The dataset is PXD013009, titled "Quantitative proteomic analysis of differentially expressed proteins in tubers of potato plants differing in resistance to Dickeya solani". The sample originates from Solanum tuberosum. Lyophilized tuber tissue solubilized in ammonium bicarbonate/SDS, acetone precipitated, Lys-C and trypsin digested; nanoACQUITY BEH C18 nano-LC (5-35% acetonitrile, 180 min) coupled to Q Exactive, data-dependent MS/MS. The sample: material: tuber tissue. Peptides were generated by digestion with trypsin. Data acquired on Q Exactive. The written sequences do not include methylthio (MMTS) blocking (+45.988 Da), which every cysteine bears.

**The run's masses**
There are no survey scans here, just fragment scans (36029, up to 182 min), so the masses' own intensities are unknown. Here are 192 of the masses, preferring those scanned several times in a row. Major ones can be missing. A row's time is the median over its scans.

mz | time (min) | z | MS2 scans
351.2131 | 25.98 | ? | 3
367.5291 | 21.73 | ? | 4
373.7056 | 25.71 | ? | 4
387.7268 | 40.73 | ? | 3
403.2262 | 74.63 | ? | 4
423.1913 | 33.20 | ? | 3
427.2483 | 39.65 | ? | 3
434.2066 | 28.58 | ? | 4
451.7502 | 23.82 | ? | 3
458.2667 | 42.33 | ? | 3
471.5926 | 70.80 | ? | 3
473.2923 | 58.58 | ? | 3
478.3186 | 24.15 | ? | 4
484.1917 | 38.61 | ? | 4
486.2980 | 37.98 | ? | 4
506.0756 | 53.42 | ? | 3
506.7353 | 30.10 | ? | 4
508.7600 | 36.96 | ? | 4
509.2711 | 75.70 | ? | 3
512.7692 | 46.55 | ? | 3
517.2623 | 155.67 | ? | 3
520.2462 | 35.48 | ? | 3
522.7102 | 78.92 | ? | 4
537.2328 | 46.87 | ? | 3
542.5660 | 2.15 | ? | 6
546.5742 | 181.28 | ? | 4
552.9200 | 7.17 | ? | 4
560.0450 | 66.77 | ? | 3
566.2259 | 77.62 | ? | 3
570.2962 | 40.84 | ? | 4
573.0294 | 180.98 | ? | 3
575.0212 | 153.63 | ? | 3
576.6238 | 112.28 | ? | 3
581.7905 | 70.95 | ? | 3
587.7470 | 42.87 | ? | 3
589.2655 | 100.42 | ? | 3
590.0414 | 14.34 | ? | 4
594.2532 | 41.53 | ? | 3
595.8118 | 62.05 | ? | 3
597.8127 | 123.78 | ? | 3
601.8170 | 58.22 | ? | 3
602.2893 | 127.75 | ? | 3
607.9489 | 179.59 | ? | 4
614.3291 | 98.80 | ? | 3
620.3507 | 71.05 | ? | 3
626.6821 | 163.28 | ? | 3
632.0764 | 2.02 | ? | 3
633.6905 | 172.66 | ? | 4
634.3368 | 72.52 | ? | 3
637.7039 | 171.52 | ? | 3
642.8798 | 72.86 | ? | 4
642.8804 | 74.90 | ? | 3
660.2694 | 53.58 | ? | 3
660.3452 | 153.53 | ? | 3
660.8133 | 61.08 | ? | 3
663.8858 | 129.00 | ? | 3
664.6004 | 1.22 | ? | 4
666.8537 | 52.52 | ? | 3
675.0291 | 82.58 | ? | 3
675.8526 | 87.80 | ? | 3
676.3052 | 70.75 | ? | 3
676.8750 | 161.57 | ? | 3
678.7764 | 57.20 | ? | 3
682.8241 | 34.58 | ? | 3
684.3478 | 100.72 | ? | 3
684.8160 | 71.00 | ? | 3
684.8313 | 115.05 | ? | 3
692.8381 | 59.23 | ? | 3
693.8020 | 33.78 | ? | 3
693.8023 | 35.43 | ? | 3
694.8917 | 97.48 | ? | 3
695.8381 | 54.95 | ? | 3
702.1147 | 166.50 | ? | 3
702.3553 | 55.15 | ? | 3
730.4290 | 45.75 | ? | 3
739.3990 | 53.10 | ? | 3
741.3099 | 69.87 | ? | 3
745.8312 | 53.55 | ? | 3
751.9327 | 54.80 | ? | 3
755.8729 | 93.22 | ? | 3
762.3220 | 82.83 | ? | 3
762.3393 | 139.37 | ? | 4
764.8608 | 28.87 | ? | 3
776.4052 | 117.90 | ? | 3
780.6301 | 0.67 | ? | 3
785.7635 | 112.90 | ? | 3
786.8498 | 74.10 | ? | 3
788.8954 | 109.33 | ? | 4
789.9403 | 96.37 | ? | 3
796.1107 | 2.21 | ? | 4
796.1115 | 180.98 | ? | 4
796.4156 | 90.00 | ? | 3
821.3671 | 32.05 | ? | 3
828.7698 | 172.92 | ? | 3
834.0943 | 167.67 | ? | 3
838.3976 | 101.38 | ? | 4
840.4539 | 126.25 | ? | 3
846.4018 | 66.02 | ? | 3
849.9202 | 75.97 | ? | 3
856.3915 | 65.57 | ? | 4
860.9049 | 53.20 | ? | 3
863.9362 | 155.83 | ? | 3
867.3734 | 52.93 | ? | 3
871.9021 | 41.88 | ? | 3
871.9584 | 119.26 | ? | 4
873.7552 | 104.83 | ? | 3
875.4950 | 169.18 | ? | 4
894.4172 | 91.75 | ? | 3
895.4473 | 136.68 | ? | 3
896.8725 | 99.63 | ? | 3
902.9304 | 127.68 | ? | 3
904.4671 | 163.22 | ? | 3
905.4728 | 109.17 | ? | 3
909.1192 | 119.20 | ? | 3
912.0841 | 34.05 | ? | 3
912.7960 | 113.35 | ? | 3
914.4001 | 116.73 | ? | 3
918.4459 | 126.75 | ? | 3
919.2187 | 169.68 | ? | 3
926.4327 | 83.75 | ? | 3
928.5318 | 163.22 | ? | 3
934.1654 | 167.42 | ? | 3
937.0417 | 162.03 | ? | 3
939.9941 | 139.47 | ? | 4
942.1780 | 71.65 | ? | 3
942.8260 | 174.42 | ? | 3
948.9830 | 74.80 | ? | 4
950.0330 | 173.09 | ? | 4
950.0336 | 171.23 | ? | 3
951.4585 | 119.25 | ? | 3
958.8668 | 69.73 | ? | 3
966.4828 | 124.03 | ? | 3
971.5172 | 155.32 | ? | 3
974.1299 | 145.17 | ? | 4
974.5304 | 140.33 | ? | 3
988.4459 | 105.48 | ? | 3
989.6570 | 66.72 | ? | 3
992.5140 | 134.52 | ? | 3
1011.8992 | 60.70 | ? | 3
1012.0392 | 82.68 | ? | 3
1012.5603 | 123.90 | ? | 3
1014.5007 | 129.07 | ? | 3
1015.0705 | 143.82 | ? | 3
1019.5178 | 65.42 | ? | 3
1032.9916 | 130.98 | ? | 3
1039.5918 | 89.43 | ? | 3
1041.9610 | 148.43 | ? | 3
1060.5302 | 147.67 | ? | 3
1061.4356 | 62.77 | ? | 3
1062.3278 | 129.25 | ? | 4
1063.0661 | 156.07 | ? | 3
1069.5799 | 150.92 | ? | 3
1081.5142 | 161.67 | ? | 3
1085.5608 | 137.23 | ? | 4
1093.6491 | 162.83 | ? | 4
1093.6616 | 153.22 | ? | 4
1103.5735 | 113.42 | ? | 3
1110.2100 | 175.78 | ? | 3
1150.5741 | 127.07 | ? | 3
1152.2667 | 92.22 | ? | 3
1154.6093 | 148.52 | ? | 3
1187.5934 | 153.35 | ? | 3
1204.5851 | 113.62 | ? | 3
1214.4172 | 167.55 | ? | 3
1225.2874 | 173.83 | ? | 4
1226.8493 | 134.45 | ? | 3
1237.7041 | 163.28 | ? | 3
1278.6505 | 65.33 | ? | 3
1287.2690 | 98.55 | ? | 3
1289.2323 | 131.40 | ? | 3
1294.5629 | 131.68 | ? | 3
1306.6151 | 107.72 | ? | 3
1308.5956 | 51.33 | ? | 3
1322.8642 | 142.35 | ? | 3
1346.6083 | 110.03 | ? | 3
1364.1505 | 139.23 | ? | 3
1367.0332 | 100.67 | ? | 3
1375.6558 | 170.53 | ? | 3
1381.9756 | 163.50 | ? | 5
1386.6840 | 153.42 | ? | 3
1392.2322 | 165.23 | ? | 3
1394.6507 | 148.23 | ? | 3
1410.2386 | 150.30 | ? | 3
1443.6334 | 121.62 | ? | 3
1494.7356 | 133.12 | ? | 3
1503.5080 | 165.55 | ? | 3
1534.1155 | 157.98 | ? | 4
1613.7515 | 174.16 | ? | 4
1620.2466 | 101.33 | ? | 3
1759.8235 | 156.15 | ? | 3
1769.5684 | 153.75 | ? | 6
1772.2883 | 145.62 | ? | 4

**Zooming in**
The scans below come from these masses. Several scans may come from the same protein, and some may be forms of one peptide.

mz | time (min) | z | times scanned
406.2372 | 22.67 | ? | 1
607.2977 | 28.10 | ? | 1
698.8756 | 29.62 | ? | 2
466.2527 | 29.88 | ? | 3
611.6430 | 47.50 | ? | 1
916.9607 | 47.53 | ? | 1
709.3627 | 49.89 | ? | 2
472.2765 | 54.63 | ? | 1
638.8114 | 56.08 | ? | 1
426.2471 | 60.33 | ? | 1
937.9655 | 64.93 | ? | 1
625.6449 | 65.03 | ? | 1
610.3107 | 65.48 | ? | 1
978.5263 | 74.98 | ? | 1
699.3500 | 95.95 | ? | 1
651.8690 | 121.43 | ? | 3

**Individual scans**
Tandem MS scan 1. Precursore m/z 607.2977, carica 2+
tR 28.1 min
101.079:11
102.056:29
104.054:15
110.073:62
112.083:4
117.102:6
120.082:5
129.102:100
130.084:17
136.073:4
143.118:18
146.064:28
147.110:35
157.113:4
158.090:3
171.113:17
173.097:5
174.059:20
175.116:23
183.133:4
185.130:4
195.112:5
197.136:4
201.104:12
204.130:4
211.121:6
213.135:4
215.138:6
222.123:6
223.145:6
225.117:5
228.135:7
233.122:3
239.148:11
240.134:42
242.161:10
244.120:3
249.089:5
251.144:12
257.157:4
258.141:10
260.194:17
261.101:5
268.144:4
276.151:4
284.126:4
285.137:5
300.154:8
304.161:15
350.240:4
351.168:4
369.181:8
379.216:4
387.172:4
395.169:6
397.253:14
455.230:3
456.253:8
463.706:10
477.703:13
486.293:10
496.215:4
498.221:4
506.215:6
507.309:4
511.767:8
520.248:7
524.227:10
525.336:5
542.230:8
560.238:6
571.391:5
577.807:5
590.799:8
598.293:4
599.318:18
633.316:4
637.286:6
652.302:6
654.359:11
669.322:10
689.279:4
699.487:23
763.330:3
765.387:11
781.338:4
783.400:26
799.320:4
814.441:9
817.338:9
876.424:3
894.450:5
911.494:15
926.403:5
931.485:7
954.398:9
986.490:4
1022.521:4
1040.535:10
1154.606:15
Interpreted peaks:
147.110: y1 +K
260.194: y2 +L
397.253: y3 +H
654.359: y5 +EQ
783.400: y6 +E
911.494: y7 +K
456.253: y7²⁺
1040.535: y8 +E
174.059: b1 +[Acetyl]-M
560.238: b4 +EKE
689.279: b5 +E
817.338: b6 +Q
954.398: b7 +H
477.703: b7²⁺
129.102: y1-H2O
130.084: y1-NH3
765.387: y6-H2O
1022.521: y8-H2O
511.767: y8-H2O²⁺
542.230: b4-H2O
799.320: b6-H2O
146.064: a1
926.403: a7
598.293: prec-H2O²⁺
395.169: internal-EQH
102.056: immonium E
104.054: immonium M
110.073: immonium H
Shortlist: {"[Acetyl]-MEKEEQHLK": "99%"}
From: KED (KY290_006072, A0ABQ7WGE0)

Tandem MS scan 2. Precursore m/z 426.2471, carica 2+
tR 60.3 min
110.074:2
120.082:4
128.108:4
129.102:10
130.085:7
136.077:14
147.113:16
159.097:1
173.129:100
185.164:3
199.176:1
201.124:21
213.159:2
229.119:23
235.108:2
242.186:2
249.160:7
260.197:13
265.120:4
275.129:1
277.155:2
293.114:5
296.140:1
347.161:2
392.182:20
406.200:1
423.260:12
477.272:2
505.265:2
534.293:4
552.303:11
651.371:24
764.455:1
Interpreted peaks:
147.113: y1 +K
260.197: y2 +I
423.260: y3 +Y
552.303: y4 +E
651.371: y5 +V
764.455: y6 +L
201.124: b2 +SL
129.102: y1-H2O
130.085: y1-NH3
242.186: y2-H2O
534.293: y4-H2O
173.129: a2
185.164: internal-LV-CO
213.159: internal-LV
229.119: internal-VE
249.160: internal-YI-CO
265.120: internal-EY-CO
277.155: internal-YI
293.114: internal-EY
392.182: internal-VEY
406.200: internal-EYI
505.265: internal-LVEY
136.077: immonium Y
Shortlist: {"SLVEYIK": "99%"}
From: S-methyl-5-thioribose kinase (LOC102601472, M1CFQ4)

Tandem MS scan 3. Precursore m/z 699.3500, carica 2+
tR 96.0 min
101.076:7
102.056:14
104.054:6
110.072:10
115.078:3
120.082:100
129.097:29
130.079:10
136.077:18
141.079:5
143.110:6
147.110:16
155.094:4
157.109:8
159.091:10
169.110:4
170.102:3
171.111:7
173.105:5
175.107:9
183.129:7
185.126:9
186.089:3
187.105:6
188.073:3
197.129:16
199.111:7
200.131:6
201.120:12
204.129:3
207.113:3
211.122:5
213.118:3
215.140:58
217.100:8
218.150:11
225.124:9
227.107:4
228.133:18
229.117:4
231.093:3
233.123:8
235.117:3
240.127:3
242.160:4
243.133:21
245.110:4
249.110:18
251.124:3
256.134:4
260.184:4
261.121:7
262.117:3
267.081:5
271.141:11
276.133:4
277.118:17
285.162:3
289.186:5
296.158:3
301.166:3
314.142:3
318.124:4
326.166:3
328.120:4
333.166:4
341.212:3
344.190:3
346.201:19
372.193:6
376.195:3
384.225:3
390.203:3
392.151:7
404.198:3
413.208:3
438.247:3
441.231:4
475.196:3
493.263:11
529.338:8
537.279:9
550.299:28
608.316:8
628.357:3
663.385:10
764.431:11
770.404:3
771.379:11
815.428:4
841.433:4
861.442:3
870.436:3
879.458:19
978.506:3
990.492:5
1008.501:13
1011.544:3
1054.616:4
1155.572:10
Interpreted peaks:
147.110: y1 +K
218.150: y2 +A
289.186: y3 +A
550.299: y6 +GFG
663.385: y7 +L
764.431: y8 +T
879.458: y9 +D
1008.501: y10 +E
1155.572: y11 +F
243.133: b2 +EL
390.203: b3 +F
201.120: y2-NH3
861.442: y9-H2O
990.492: y10-H2O
225.124: b2-H2O
372.193: b3-H2O
102.056: a1
215.140: a2
171.111: internal-LG
262.117: internal-GFG
276.133: internal-FGA
277.118: internal-FE
120.082: immonium F
Shortlist: {"ELFEDTLGFGAAK": "99%"}
From: S-methyl-5-thioribose kinase (LOC102601472, M1CFQ4)

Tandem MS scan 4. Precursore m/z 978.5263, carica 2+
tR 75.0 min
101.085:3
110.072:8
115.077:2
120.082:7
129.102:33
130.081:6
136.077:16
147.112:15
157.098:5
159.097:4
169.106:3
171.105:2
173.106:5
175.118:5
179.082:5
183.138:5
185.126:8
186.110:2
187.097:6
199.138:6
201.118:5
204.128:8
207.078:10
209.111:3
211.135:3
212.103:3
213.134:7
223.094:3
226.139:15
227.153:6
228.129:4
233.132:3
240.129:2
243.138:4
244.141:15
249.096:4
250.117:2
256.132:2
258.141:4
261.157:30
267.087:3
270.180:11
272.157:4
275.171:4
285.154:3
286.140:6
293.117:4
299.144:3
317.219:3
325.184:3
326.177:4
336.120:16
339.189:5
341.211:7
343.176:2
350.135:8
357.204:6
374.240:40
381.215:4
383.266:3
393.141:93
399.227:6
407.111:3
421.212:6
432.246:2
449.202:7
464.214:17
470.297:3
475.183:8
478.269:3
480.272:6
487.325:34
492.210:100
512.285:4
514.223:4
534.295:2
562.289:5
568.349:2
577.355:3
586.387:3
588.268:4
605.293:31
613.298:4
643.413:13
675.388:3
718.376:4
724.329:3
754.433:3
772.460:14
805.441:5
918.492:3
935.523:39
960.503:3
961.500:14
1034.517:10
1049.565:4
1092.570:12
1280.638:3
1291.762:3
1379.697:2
Interpreted peaks:
147.112: y1 +K
317.219: y3 +VA
432.246: y4 +D
1280.638: y11
1379.697: y12 +V
270.180: b3 +IVG
577.355: b6 +VAH
805.441: b8 +VE
129.102: y1-H2O
110.072: immonium H
120.082: immonium F
Shortlist: {"IVGVAHVEDFESIKDVAK": "90%"}
From: S-methyl-5-thioribose kinase (LOC102601472, M1CFQ4)

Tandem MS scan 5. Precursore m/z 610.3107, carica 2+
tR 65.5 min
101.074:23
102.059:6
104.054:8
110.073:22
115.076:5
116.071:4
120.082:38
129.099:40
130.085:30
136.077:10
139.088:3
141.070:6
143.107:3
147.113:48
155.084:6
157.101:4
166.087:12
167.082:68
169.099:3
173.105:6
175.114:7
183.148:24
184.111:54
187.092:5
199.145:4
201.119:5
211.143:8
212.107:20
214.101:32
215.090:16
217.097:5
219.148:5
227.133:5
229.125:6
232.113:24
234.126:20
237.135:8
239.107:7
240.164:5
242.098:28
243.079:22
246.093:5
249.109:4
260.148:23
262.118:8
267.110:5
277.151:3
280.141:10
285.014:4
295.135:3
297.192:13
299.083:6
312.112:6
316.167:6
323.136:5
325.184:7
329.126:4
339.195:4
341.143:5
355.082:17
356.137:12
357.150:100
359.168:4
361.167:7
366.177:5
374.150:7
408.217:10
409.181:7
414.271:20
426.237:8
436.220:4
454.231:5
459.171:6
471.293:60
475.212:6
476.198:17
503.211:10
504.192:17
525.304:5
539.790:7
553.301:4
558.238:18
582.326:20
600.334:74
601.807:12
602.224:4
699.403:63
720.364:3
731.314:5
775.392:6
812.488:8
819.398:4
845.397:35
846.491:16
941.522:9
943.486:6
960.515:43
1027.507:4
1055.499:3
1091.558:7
Interpreted peaks:
147.113: y1 +K
414.271: y4 +GPI
471.293: y5 +G
600.334: y6 +E
699.403: y7 +V
960.515: y9 +NF
1091.558: y10 +M
374.150: b3 +QMN
130.085: y1-NH3
582.326: y6-H2O
943.486: y9-NH3
242.098: b2-H2O
243.079: b2-NH3
356.137: b3-H2O
503.211: b4-H2O
504.192: b4-NH3
731.314: b6-H2O
1055.499: b10-H2O
232.113: a2
341.143: internal-EGGP
104.054: immonium M
120.082: immonium F
Shortlist: {"QMNFVEGGPIK": "99%"}
From: PR10 (LOC102582578, M0ZMA9)

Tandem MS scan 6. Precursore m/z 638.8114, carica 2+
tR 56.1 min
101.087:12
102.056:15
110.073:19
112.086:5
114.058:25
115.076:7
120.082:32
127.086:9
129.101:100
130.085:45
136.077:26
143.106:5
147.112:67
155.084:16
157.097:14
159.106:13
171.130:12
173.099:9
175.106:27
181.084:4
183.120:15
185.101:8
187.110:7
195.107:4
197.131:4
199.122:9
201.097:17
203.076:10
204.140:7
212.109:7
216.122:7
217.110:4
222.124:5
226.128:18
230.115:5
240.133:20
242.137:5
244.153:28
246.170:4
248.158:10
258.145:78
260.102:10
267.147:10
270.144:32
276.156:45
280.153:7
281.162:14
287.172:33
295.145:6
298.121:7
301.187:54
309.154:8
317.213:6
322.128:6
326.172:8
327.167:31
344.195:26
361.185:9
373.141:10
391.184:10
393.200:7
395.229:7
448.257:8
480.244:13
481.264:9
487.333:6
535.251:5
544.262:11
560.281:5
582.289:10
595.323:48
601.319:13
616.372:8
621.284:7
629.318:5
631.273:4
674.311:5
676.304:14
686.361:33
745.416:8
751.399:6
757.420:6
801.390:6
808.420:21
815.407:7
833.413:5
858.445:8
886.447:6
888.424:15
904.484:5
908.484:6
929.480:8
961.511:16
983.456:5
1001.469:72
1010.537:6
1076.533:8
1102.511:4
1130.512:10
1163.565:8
Interpreted peaks:
147.112: y1 +K
276.156: y2 +E
391.184: y3 +D
601.319: y5 +PL
757.420: y6 +R
904.484: y7 +F
961.511: y8 +G
481.264: y8²⁺
1076.533: y9 +D
1163.565: y10 +S
582.289: y10²⁺
373.141: b4
676.304: b6 +FR
886.447: b8 +PL
1001.469: b9 +D
1130.512: b10 +E
129.101: y1-H2O
130.085: y1-NH3
258.145: y2-H2O
983.456: b9-H2O
858.445: a8
1102.511: a10
326.172: internal-PLD
102.056: immonium E
112.086: immonium R-NH3
120.082: immonium F
Shortlist: {"[Acetyl]-ASDGFRPLDEK": "99%"}
From: S-methyl-5-thioribose kinase (LOC102601472, M1CFQ4)

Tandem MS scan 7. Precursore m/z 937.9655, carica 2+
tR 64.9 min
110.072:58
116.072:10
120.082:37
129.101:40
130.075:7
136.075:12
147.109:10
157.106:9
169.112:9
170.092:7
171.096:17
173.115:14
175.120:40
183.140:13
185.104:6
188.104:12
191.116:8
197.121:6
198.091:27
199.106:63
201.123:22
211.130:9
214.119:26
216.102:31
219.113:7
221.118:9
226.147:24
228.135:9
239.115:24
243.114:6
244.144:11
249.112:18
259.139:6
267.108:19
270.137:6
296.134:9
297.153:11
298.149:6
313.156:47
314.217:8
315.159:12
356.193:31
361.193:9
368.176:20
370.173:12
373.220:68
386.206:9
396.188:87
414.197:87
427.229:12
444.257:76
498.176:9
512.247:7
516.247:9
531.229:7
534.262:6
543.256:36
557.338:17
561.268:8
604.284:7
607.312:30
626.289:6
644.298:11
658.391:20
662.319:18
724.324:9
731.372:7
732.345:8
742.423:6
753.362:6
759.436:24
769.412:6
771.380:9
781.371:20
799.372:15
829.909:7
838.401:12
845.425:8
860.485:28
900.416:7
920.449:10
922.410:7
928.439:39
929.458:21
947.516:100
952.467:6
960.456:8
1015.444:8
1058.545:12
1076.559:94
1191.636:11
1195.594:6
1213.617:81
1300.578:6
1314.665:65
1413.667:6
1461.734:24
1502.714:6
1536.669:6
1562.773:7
Interpreted peaks:
175.120: y1 +R
373.220: y3 +PT
444.257: y4 +A
557.338: y5 +I
658.391: y6 +T
759.436: y7 +T
860.485: y8 +T
947.516: y9 +S
1076.559: y10 +E
1213.617: y11 +H
607.312: y11²⁺
1314.665: y12 +T
1461.734: y13 +F
731.372: y13²⁺
1562.773: y14 +T
199.106: b2 +[Acetyl]-GV
414.197: b4 +NT
561.268: b5 +F
662.319: b6 +T
799.372: b7 +H
1015.444: b9 +ES
1502.714: b14
259.139: y2-NH3
356.193: y3-NH3
427.229: y4-NH3
1058.545: y10-H2O
1195.594: y11-H2O
829.909: y15-H2O²⁺
396.188: b4-H2O
543.256: b5-H2O
644.298: b6-H2O
781.371: b7-H2O
1300.578: b12-H2O
1413.667: b13-H2O
386.206: a4
771.380: a7
929.458: prec-NH3²⁺
214.119: internal-VN
239.115: internal-TH
267.108: internal-HE
110.072: immonium H
120.082: immonium F
Shortlist: {"[Acetyl]-GVNTFTHESTTTIAPTR": "99%"}
From: PR10 (LOC102582578, M0ZMA9)

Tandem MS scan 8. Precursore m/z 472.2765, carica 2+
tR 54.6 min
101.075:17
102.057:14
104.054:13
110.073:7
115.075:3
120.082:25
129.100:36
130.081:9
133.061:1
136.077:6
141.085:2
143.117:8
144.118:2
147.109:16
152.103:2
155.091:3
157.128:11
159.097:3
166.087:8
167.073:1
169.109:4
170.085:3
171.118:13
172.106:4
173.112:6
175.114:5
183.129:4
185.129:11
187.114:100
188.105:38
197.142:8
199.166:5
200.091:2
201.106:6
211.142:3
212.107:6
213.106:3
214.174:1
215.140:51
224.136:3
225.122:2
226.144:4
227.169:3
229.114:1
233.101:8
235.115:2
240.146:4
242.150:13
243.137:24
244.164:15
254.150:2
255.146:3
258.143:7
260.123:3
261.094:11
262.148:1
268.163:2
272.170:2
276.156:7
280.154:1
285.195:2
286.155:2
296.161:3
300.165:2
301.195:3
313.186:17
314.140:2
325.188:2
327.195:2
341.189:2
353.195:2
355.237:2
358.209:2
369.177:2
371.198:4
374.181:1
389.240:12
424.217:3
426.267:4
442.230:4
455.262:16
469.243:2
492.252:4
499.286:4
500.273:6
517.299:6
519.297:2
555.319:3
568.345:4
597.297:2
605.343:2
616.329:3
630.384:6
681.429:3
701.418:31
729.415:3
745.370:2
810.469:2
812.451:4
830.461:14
Interpreted peaks:
276.156: y2 +EK
389.240: y3 +L
517.299: y4 +Q
630.384: y5 +L
701.418: y6 +A
830.461: y7 +E
243.137: b2 +LE
555.319: b5 +ALQ
258.143: y2-H2O
499.286: y4-H2O
500.273: y4-NH3
812.451: y7-H2O
225.122: b2-H2O
296.161: b3-H2O
215.140: a2
313.186: internal-ALQ
355.237: internal-LQL
442.230: internal-EALQ
Shortlist: {"LEALQLEK": "99%"}
From: KED (KY290_006072, A0ABQ7WGE0)

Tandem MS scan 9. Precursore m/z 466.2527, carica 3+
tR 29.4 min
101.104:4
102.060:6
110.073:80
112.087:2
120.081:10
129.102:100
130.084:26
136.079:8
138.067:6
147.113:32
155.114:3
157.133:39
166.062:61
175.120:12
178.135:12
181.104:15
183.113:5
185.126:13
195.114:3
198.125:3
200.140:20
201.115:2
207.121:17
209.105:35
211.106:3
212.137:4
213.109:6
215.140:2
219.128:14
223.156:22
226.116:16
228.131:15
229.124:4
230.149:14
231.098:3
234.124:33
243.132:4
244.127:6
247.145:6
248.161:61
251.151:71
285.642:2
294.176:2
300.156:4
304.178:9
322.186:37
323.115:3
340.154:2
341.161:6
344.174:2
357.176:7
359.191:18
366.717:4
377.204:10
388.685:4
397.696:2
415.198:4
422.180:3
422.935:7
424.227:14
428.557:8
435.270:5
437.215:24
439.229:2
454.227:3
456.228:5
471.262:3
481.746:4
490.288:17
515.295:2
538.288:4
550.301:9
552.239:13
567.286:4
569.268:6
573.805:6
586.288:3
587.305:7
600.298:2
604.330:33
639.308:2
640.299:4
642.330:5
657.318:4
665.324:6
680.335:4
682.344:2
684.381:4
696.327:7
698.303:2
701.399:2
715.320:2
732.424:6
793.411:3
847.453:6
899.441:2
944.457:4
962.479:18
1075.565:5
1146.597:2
Interpreted peaks:
147.113: y1 +K
248.161: y2 +T
377.204: y3 +E
490.288: y4 +L
604.330: y5 +N
732.424: y6 +K
366.717: y6²⁺
847.453: y7 +D
424.227: y7²⁺
962.479: y8 +D
481.746: y8²⁺
1075.565: y9 +I
538.288: y9²⁺
1146.597: y10 +A
573.805: y10²⁺
642.330: y11²⁺ +H
428.557: y11³⁺
251.151: b2 +IH
322.186: b3 +A
435.270: b4 +I
550.301: b5 +D
665.324: b6 +D
793.411: b7 +K
454.227: b8²⁺ +N
129.102: y1-H2O
130.084: y1-NH3
230.149: y2-H2O
359.191: y3-H2O
587.305: y5-NH3
944.457: y8-H2O
304.178: b3-H2O
223.156: a2
209.105: internal-HA
215.140: internal-LE-CO
231.098: internal-ET
243.132: internal-LE
300.156: internal-AID
357.176: internal-NLE
437.215: internal-HAID
110.073: immonium H
Shortlist: {"IHAIDDKNLETK": "99%"}
From: PR10 (LOC102582578, M0ZMA9)

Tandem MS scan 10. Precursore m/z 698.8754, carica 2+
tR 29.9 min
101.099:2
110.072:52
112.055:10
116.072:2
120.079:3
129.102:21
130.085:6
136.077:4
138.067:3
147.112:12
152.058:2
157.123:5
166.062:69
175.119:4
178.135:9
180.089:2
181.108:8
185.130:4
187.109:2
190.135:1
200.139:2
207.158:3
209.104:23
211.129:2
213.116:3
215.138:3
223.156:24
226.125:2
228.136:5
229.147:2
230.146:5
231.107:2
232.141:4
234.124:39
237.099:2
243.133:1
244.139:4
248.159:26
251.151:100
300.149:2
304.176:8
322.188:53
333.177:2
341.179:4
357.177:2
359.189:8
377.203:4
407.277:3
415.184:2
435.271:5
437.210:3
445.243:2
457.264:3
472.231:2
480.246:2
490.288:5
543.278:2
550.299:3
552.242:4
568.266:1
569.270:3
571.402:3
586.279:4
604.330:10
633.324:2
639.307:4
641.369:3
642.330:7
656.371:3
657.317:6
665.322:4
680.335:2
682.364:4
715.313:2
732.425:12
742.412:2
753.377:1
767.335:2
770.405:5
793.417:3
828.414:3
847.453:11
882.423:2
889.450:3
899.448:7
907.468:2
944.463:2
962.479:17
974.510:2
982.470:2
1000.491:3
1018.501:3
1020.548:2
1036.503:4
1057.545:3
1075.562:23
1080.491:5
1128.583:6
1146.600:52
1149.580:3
Same neutral mass as scan 9, in a different charge state. The peaks in common include scan 9's y4, y5, y6, y7, y8, y9, y10 and y11²⁺.
Interpreted peaks:
147.112: y1 +K
248.159: y2 +T
377.203: y3 +E
490.288: y4 +L
604.330: y5 +N
732.425: y6 +K
847.453: y7 +D
962.479: y8 +D
1075.562: y9 +I
1146.600: y10 +A
642.330: y11²⁺ +H
251.151: b2 +IH
322.188: b3 +A
435.271: b4 +I
550.299: b5 +D
665.322: b6 +D
793.417: b7 +K
907.468: b8 +N
1020.548: b9 +L
1149.580: b10 +E
129.102: y1-H2O
130.085: y1-NH3
359.189: y3-H2O
944.463: y8-H2O
1057.545: y9-H2O
1128.583: y10-H2O
633.324: y11-H2O²⁺
304.176: b3-H2O
889.450: b8-H2O
223.156: a2
407.277: a4
181.108: internal-HA-CO
185.130: internal-AI
200.139: internal-NL-CO
209.104: internal-HA
215.138: internal-LE-CO
228.136: internal-NL
243.133: internal-LE
357.177: internal-NLE
415.184: internal-AIDD
110.072: immonium H
Shortlist: {"IHAIDDKNLETK": "99%"}
From: PR10 (LOC102582578, M0ZMA9)

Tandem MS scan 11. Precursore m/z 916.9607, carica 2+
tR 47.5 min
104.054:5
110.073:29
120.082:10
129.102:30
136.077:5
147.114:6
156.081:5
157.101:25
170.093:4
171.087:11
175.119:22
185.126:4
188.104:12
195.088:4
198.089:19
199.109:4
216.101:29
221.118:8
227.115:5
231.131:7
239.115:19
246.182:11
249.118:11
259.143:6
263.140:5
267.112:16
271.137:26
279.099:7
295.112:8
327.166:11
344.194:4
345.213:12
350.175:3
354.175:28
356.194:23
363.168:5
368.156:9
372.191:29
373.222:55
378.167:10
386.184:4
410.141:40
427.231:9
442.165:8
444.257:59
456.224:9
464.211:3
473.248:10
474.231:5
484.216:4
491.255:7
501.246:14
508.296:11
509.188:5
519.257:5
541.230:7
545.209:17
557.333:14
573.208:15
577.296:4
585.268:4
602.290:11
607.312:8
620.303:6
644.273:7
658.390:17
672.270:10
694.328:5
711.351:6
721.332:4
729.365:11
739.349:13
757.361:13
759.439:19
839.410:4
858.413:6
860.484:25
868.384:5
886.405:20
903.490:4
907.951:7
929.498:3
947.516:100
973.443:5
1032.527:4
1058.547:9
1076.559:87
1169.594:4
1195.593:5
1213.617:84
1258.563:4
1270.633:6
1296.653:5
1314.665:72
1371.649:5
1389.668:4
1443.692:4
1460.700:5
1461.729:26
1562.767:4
Compared with scan 7, the neutral mass is about 42.01 Da lighter. Shared peaks include that scan's y8, y9, y10, y11, y11²⁺, y12, y13 and y14. Shifted by that mass: scan 7's b4 to 372.191, b5 to 519.257, b6 to 620.303, b7 to 757.361, b9 to 973.443.
Interpreted peaks:
175.119: y1 +R
373.222: y3 +PT
444.257: y4 +A
658.390: y6 +TI
759.439: y7 +T
860.484: y8 +T
947.516: y9 +S
1076.559: y10 +E
1213.617: y11 +H
607.312: y11²⁺
1314.665: y12 +T
1461.729: y13 +F
1562.767: y14 +T
271.137: b3 +GVN
372.191: b4 +T
519.257: b5 +F
620.303: b6 +T
757.361: b7 +H
886.405: b8 +E
973.443: b9 +S
1389.668: b13
1460.700: b14 +A
259.143: y2-NH3
356.194: y3-NH3
427.231: y4-NH3
929.498: y9-H2O
1058.547: y10-H2O
1296.653: y12-H2O
354.175: b4-H2O
501.246: b5-H2O
602.290: b6-H2O
739.349: b7-H2O
1258.563: b12-H2O
1371.649: b13-H2O
129.102: a2
344.194: a4
729.365: a7
858.413: a8
907.951: prec-H2O²⁺
199.109: internal-PT
239.115: internal-TH
363.168: internal-NTF
368.156: internal-THE
386.184: internal-FTH
464.211: internal-NTFT
110.073: immonium H
120.082: immonium F
Shortlist: {"GVNTFTHESTTTIAPTR": "99%"}
From: PR10 (LOC102582578, M0ZMA9)

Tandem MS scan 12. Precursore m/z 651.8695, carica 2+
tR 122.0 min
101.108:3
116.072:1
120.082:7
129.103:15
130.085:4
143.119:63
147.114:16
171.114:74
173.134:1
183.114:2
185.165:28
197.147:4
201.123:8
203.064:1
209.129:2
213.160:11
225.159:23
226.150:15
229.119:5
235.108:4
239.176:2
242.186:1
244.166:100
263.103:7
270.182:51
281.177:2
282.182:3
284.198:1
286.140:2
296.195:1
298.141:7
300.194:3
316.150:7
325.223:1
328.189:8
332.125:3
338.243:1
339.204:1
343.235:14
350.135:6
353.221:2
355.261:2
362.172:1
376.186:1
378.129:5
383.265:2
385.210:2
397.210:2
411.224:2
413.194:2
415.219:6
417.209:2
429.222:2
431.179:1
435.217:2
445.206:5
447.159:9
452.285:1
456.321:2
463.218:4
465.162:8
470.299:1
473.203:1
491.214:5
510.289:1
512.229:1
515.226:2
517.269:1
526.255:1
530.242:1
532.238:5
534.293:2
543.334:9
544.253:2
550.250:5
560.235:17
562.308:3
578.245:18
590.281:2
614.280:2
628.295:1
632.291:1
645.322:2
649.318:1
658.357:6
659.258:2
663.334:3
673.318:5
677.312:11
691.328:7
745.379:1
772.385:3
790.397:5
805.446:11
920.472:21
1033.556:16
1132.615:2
Interpreted peaks:
147.114: y1 +K
244.166: y2 +P
343.235: y3 +V
456.321: y4 +L
805.446: y7 +FDS
920.472: y8 +D
1033.556: y9 +L
1132.615: y10 +V
171.114: b2 +GL
270.182: b3 +V
383.265: b4 +L
129.103: y1-H2O
130.085: y1-NH3
325.223: y3-H2O
143.119: a2
242.186: a3
183.114: internal-SL-H2O
185.165: internal-LV-CO
201.123: internal-SL
213.160: internal-LV
229.119: internal-LD
235.108: internal-DF-CO
263.103: internal-DF
282.182: internal-SLV-H2O
298.141: internal-DSL-H2O
300.194: internal-SLV
316.150: internal-DSL
328.189: internal-VLD
332.125: internal-FDS-H2O
350.135: internal-FDS
376.186: internal-LDF
378.129: internal-DFD
415.219: internal-DSLV
463.218: internal-FDSL
465.162: internal-DFDS
491.214: internal-LDFD
101.108: immonium K
120.082: immonium F
Shortlist: {"GLVLDFDSLVPK": "99%"}
From: PR10 (LOC102582578, M0ZMA9)

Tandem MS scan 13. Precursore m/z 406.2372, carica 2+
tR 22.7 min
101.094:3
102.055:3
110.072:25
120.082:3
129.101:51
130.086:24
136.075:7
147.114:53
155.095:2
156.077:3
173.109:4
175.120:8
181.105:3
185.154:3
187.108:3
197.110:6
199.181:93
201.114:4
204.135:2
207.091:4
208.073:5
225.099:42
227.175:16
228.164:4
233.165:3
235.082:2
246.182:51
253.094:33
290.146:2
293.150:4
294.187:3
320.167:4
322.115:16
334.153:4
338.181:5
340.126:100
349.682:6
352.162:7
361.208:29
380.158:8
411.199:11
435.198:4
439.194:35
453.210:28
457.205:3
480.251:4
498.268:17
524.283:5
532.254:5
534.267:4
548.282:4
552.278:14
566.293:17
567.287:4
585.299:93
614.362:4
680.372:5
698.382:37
Interpreted peaks:
147.114: y1 +K
246.182: y2 +V
361.208: y3 +D
498.268: y4 +H
585.299: y5 +S
293.150: y5²⁺
698.382: y6 +L
227.175: b2 +LL
566.293: b5 +SHD
129.101: y1-H2O
130.086: y1-NH3
567.287: y5-H2O
680.372: y6-H2O
548.282: b5-H2O
199.181: a2
225.099: internal-SH
253.094: internal-HD
322.115: internal-SHD-H2O
338.181: internal-LSH
340.126: internal-SHD
352.162: internal-HDV
439.194: internal-SHDV
453.210: internal-LSHD
110.072: immonium H
Shortlist: {"LLSHDVK": "99%"}
From: PR10 (LOC102582578, M0ZMA9)

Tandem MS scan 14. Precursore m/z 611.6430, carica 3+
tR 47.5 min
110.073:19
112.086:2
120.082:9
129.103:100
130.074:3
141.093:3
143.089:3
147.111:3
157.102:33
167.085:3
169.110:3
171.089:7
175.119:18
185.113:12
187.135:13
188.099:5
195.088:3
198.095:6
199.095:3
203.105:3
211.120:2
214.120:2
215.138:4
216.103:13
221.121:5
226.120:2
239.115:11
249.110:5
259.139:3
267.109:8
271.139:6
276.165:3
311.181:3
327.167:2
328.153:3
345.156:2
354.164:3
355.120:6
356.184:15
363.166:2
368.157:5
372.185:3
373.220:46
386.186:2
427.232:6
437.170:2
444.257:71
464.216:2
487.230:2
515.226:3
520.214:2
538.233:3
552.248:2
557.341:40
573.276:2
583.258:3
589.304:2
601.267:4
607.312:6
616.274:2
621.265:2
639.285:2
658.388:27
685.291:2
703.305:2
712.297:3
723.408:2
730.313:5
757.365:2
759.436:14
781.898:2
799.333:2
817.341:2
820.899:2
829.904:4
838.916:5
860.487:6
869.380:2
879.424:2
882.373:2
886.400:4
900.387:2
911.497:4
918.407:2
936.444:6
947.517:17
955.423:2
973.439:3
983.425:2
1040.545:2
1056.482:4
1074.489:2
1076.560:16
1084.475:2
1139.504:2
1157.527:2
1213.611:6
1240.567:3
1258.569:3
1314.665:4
Same neutral mass as scan 11, in a different charge state and at about the same time. Shared peaks include that scan's y6, y7, y8, y9, y10, y11, y11²⁺ and y12.
Interpreted peaks:
175.119: y1 +R
276.165: y2 +T
373.220: y3 +P
444.257: y4 +A
557.341: y5 +I
658.388: y6 +T
759.436: y7 +T
860.487: y8 +T
947.517: y9 +S
1076.560: y10 +E
1213.611: y11 +H
607.312: y11²⁺
1314.665: y12 +T
781.898: y14²⁺ +TF
838.916: y15²⁺ +N
271.139: b3 +GVN
372.185: b4 +T
757.365: b7 +FTH
886.400: b8 +E
973.439: b9 +S
1074.489: b10 +T
829.904: b16²⁺
259.139: y2-NH3
130.074: y2-NH3²⁺
427.232: y4-NH3
214.120: y4-NH3²⁺
869.380: b8-NH3
955.423: b9-H2O
1056.482: b10-H2O
1157.527: b11-H2O
1258.569: b12-H2O
820.899: b16-H2O²⁺
129.103: a2
211.120: internal-TH-CO
215.138: internal-TI
239.115: internal-TH
267.109: internal-HE
345.156: internal-NTF-H2O
363.166: internal-NTF
368.157: internal-THE
386.186: internal-FTH
464.216: internal-NTFT
487.230: internal-TFTH
515.226: internal-FTHE
110.073: immonium H
112.086: immonium R-NH3
120.082: immonium F
Shortlist: {"GVNTFTHESTTTIAPTR": "99%"}
From: PR10 (LOC102582578, M0ZMA9)

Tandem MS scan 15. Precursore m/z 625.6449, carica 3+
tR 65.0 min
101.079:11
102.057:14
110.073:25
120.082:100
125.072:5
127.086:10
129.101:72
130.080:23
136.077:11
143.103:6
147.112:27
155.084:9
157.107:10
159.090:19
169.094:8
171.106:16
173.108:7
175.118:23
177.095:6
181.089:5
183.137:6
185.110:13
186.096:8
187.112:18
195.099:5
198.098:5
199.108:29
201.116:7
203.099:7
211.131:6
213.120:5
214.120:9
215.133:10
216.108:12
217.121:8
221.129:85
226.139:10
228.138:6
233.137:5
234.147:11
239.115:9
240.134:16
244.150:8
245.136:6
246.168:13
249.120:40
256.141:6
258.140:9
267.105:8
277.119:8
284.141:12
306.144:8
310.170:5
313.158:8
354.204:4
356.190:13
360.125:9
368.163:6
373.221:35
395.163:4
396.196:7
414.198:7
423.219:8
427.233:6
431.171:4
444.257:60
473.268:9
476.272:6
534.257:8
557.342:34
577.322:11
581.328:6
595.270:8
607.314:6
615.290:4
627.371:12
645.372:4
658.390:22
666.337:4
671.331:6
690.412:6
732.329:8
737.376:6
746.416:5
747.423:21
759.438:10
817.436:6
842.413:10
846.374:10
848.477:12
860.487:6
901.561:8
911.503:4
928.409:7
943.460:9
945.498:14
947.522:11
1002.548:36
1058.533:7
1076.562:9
The same neutral mass as scan 7, at another charge and at about the same time. Shared peaks include that scan's y4, y5, y6, y7, y8, y9, y10 and y11²⁺.
Interpreted peaks:
175.118: y1 +R
373.221: y3 +PT
187.112: y3²⁺
444.257: y4 +A
557.342: y5 +I
658.390: y6 +T
759.438: y7 +T
860.487: y8 +T
947.522: y9 +S
1076.562: y10 +E
607.314: y11²⁺ +H
199.108: b2 +[Acetyl]-GV
414.198: b4 +NT
157.107: y1-H2O
356.190: y3-NH3
427.233: y4-NH3
214.120: y4-NH3²⁺
110.073: immonium H
120.082: immonium F
Shortlist: {"[Acetyl]-GVNTFTHESTTTIAPTR": "99%"}
From: PR10 (LOC102582578, M0ZMA9)

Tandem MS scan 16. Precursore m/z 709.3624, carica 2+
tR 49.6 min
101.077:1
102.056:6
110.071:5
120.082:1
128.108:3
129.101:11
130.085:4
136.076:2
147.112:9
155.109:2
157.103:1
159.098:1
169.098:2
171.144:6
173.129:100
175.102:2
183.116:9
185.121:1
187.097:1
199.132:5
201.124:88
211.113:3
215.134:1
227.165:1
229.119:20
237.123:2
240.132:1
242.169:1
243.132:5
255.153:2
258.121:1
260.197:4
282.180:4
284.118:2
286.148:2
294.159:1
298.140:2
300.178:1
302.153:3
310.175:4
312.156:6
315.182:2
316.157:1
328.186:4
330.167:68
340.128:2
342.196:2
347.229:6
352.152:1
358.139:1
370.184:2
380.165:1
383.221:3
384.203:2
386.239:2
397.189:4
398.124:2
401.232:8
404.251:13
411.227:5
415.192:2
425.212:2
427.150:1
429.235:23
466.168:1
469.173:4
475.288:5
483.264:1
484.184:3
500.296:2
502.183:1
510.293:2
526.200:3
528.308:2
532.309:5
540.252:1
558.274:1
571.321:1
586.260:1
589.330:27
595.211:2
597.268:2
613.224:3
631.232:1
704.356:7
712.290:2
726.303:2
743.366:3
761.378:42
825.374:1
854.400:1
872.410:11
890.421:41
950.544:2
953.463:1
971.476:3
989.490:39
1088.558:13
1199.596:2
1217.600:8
Interpreted peaks:
147.112: y1 +K
260.197: y2 +I
347.229: y3 +S
404.251: y4 +G
475.288: y5 +A
532.309: y6 +G
589.330: y7 +G
704.356: y8 +D
761.378: y9 +G
890.421: y10 +E
989.490: y11 +V
1088.558: y12 +V
1217.600: y13 +E
201.124: b2 +SI
330.167: b3 +E
429.235: b4 +V
528.308: b5 +V
129.101: y1-H2O
130.085: y1-NH3
386.239: y4-H2O
571.321: y7-H2O
743.366: y9-H2O
872.410: y10-H2O
971.476: y11-H2O
1199.596: y13-H2O
183.116: b2-H2O
312.156: b3-H2O
411.227: b4-H2O
510.293: b5-H2O
173.129: a2
229.119: internal-EV
243.132: internal-IE
310.175: internal-EVV-H2O
328.186: internal-EVV
102.056: immonium E
Shortlist: {"SIEVVEGDGGAGSIK": "99%"}
From: PR10 (LOC102582578, M0ZMA9)

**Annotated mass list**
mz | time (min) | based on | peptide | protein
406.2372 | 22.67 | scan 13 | LLSHDVK | PR10 (M0ZMA9)
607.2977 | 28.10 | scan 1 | [Acetyl]-MEKEEQHLK | KED (A0ABQ7WGE0)
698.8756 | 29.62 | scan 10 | IHAIDDKNLETK | PR10 (M0ZMA9)
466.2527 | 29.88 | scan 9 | IHAIDDKNLETK | PR10 (M0ZMA9)
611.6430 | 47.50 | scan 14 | GVNTFTHESTTTIAPTR | PR10 (M0ZMA9)
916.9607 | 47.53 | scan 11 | GVNTFTHESTTTIAPTR | PR10 (M0ZMA9)
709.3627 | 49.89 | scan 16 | SIEVVEGDGGAGSIK | PR10 (M0ZMA9)
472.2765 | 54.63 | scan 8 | LEALQLEK | KED (A0ABQ7WGE0)
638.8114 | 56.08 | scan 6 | [Acetyl]-ASDGFRPLDEK | S-methyl-5-thioribose kinase (M1CFQ4)
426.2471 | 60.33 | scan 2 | SLVEYIK | S-methyl-5-thioribose kinase (M1CFQ4)
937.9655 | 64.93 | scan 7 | [Acetyl]-GVNTFTHESTTTIAPTR | PR10 (M0ZMA9)
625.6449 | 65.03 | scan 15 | [Acetyl]-GVNTFTHESTTTIAPTR | PR10 (M0ZMA9)
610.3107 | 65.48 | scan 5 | QMNFVEGGPIK | PR10 (M0ZMA9)
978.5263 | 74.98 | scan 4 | IVGVAHVEDFESIKDVAK | S-methyl-5-thioribose kinase (M1CFQ4)
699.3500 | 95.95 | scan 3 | ELFEDTLGFGAAK | S-methyl-5-thioribose kinase (M1CFQ4)
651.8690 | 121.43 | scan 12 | GLVLDFDSLVPK | PR10 (M0ZMA9)

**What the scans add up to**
- Scans 1 and 8: 2 peptides of KED (KY290_006072, A0ABQ7WGE0). These scans cover residues 1-9 and 390-397 of its 428 residues.
- Scans 2, 3, 4 and 6: 4 peptides of S-methyl-5-thioribose kinase (LOC102601472, M1CFQ4). These scans cover residues 2-19, 348-360 and 365-382 of its 420 residues.
- Scans 5, 7, 9, 10, 11, 12, 13, 14, 15 and 16: 6 peptides of PR10 (LOC102582578, M0ZMA9). These scans cover residues 2-18, 22-66 and 72-83 of its 160 residues.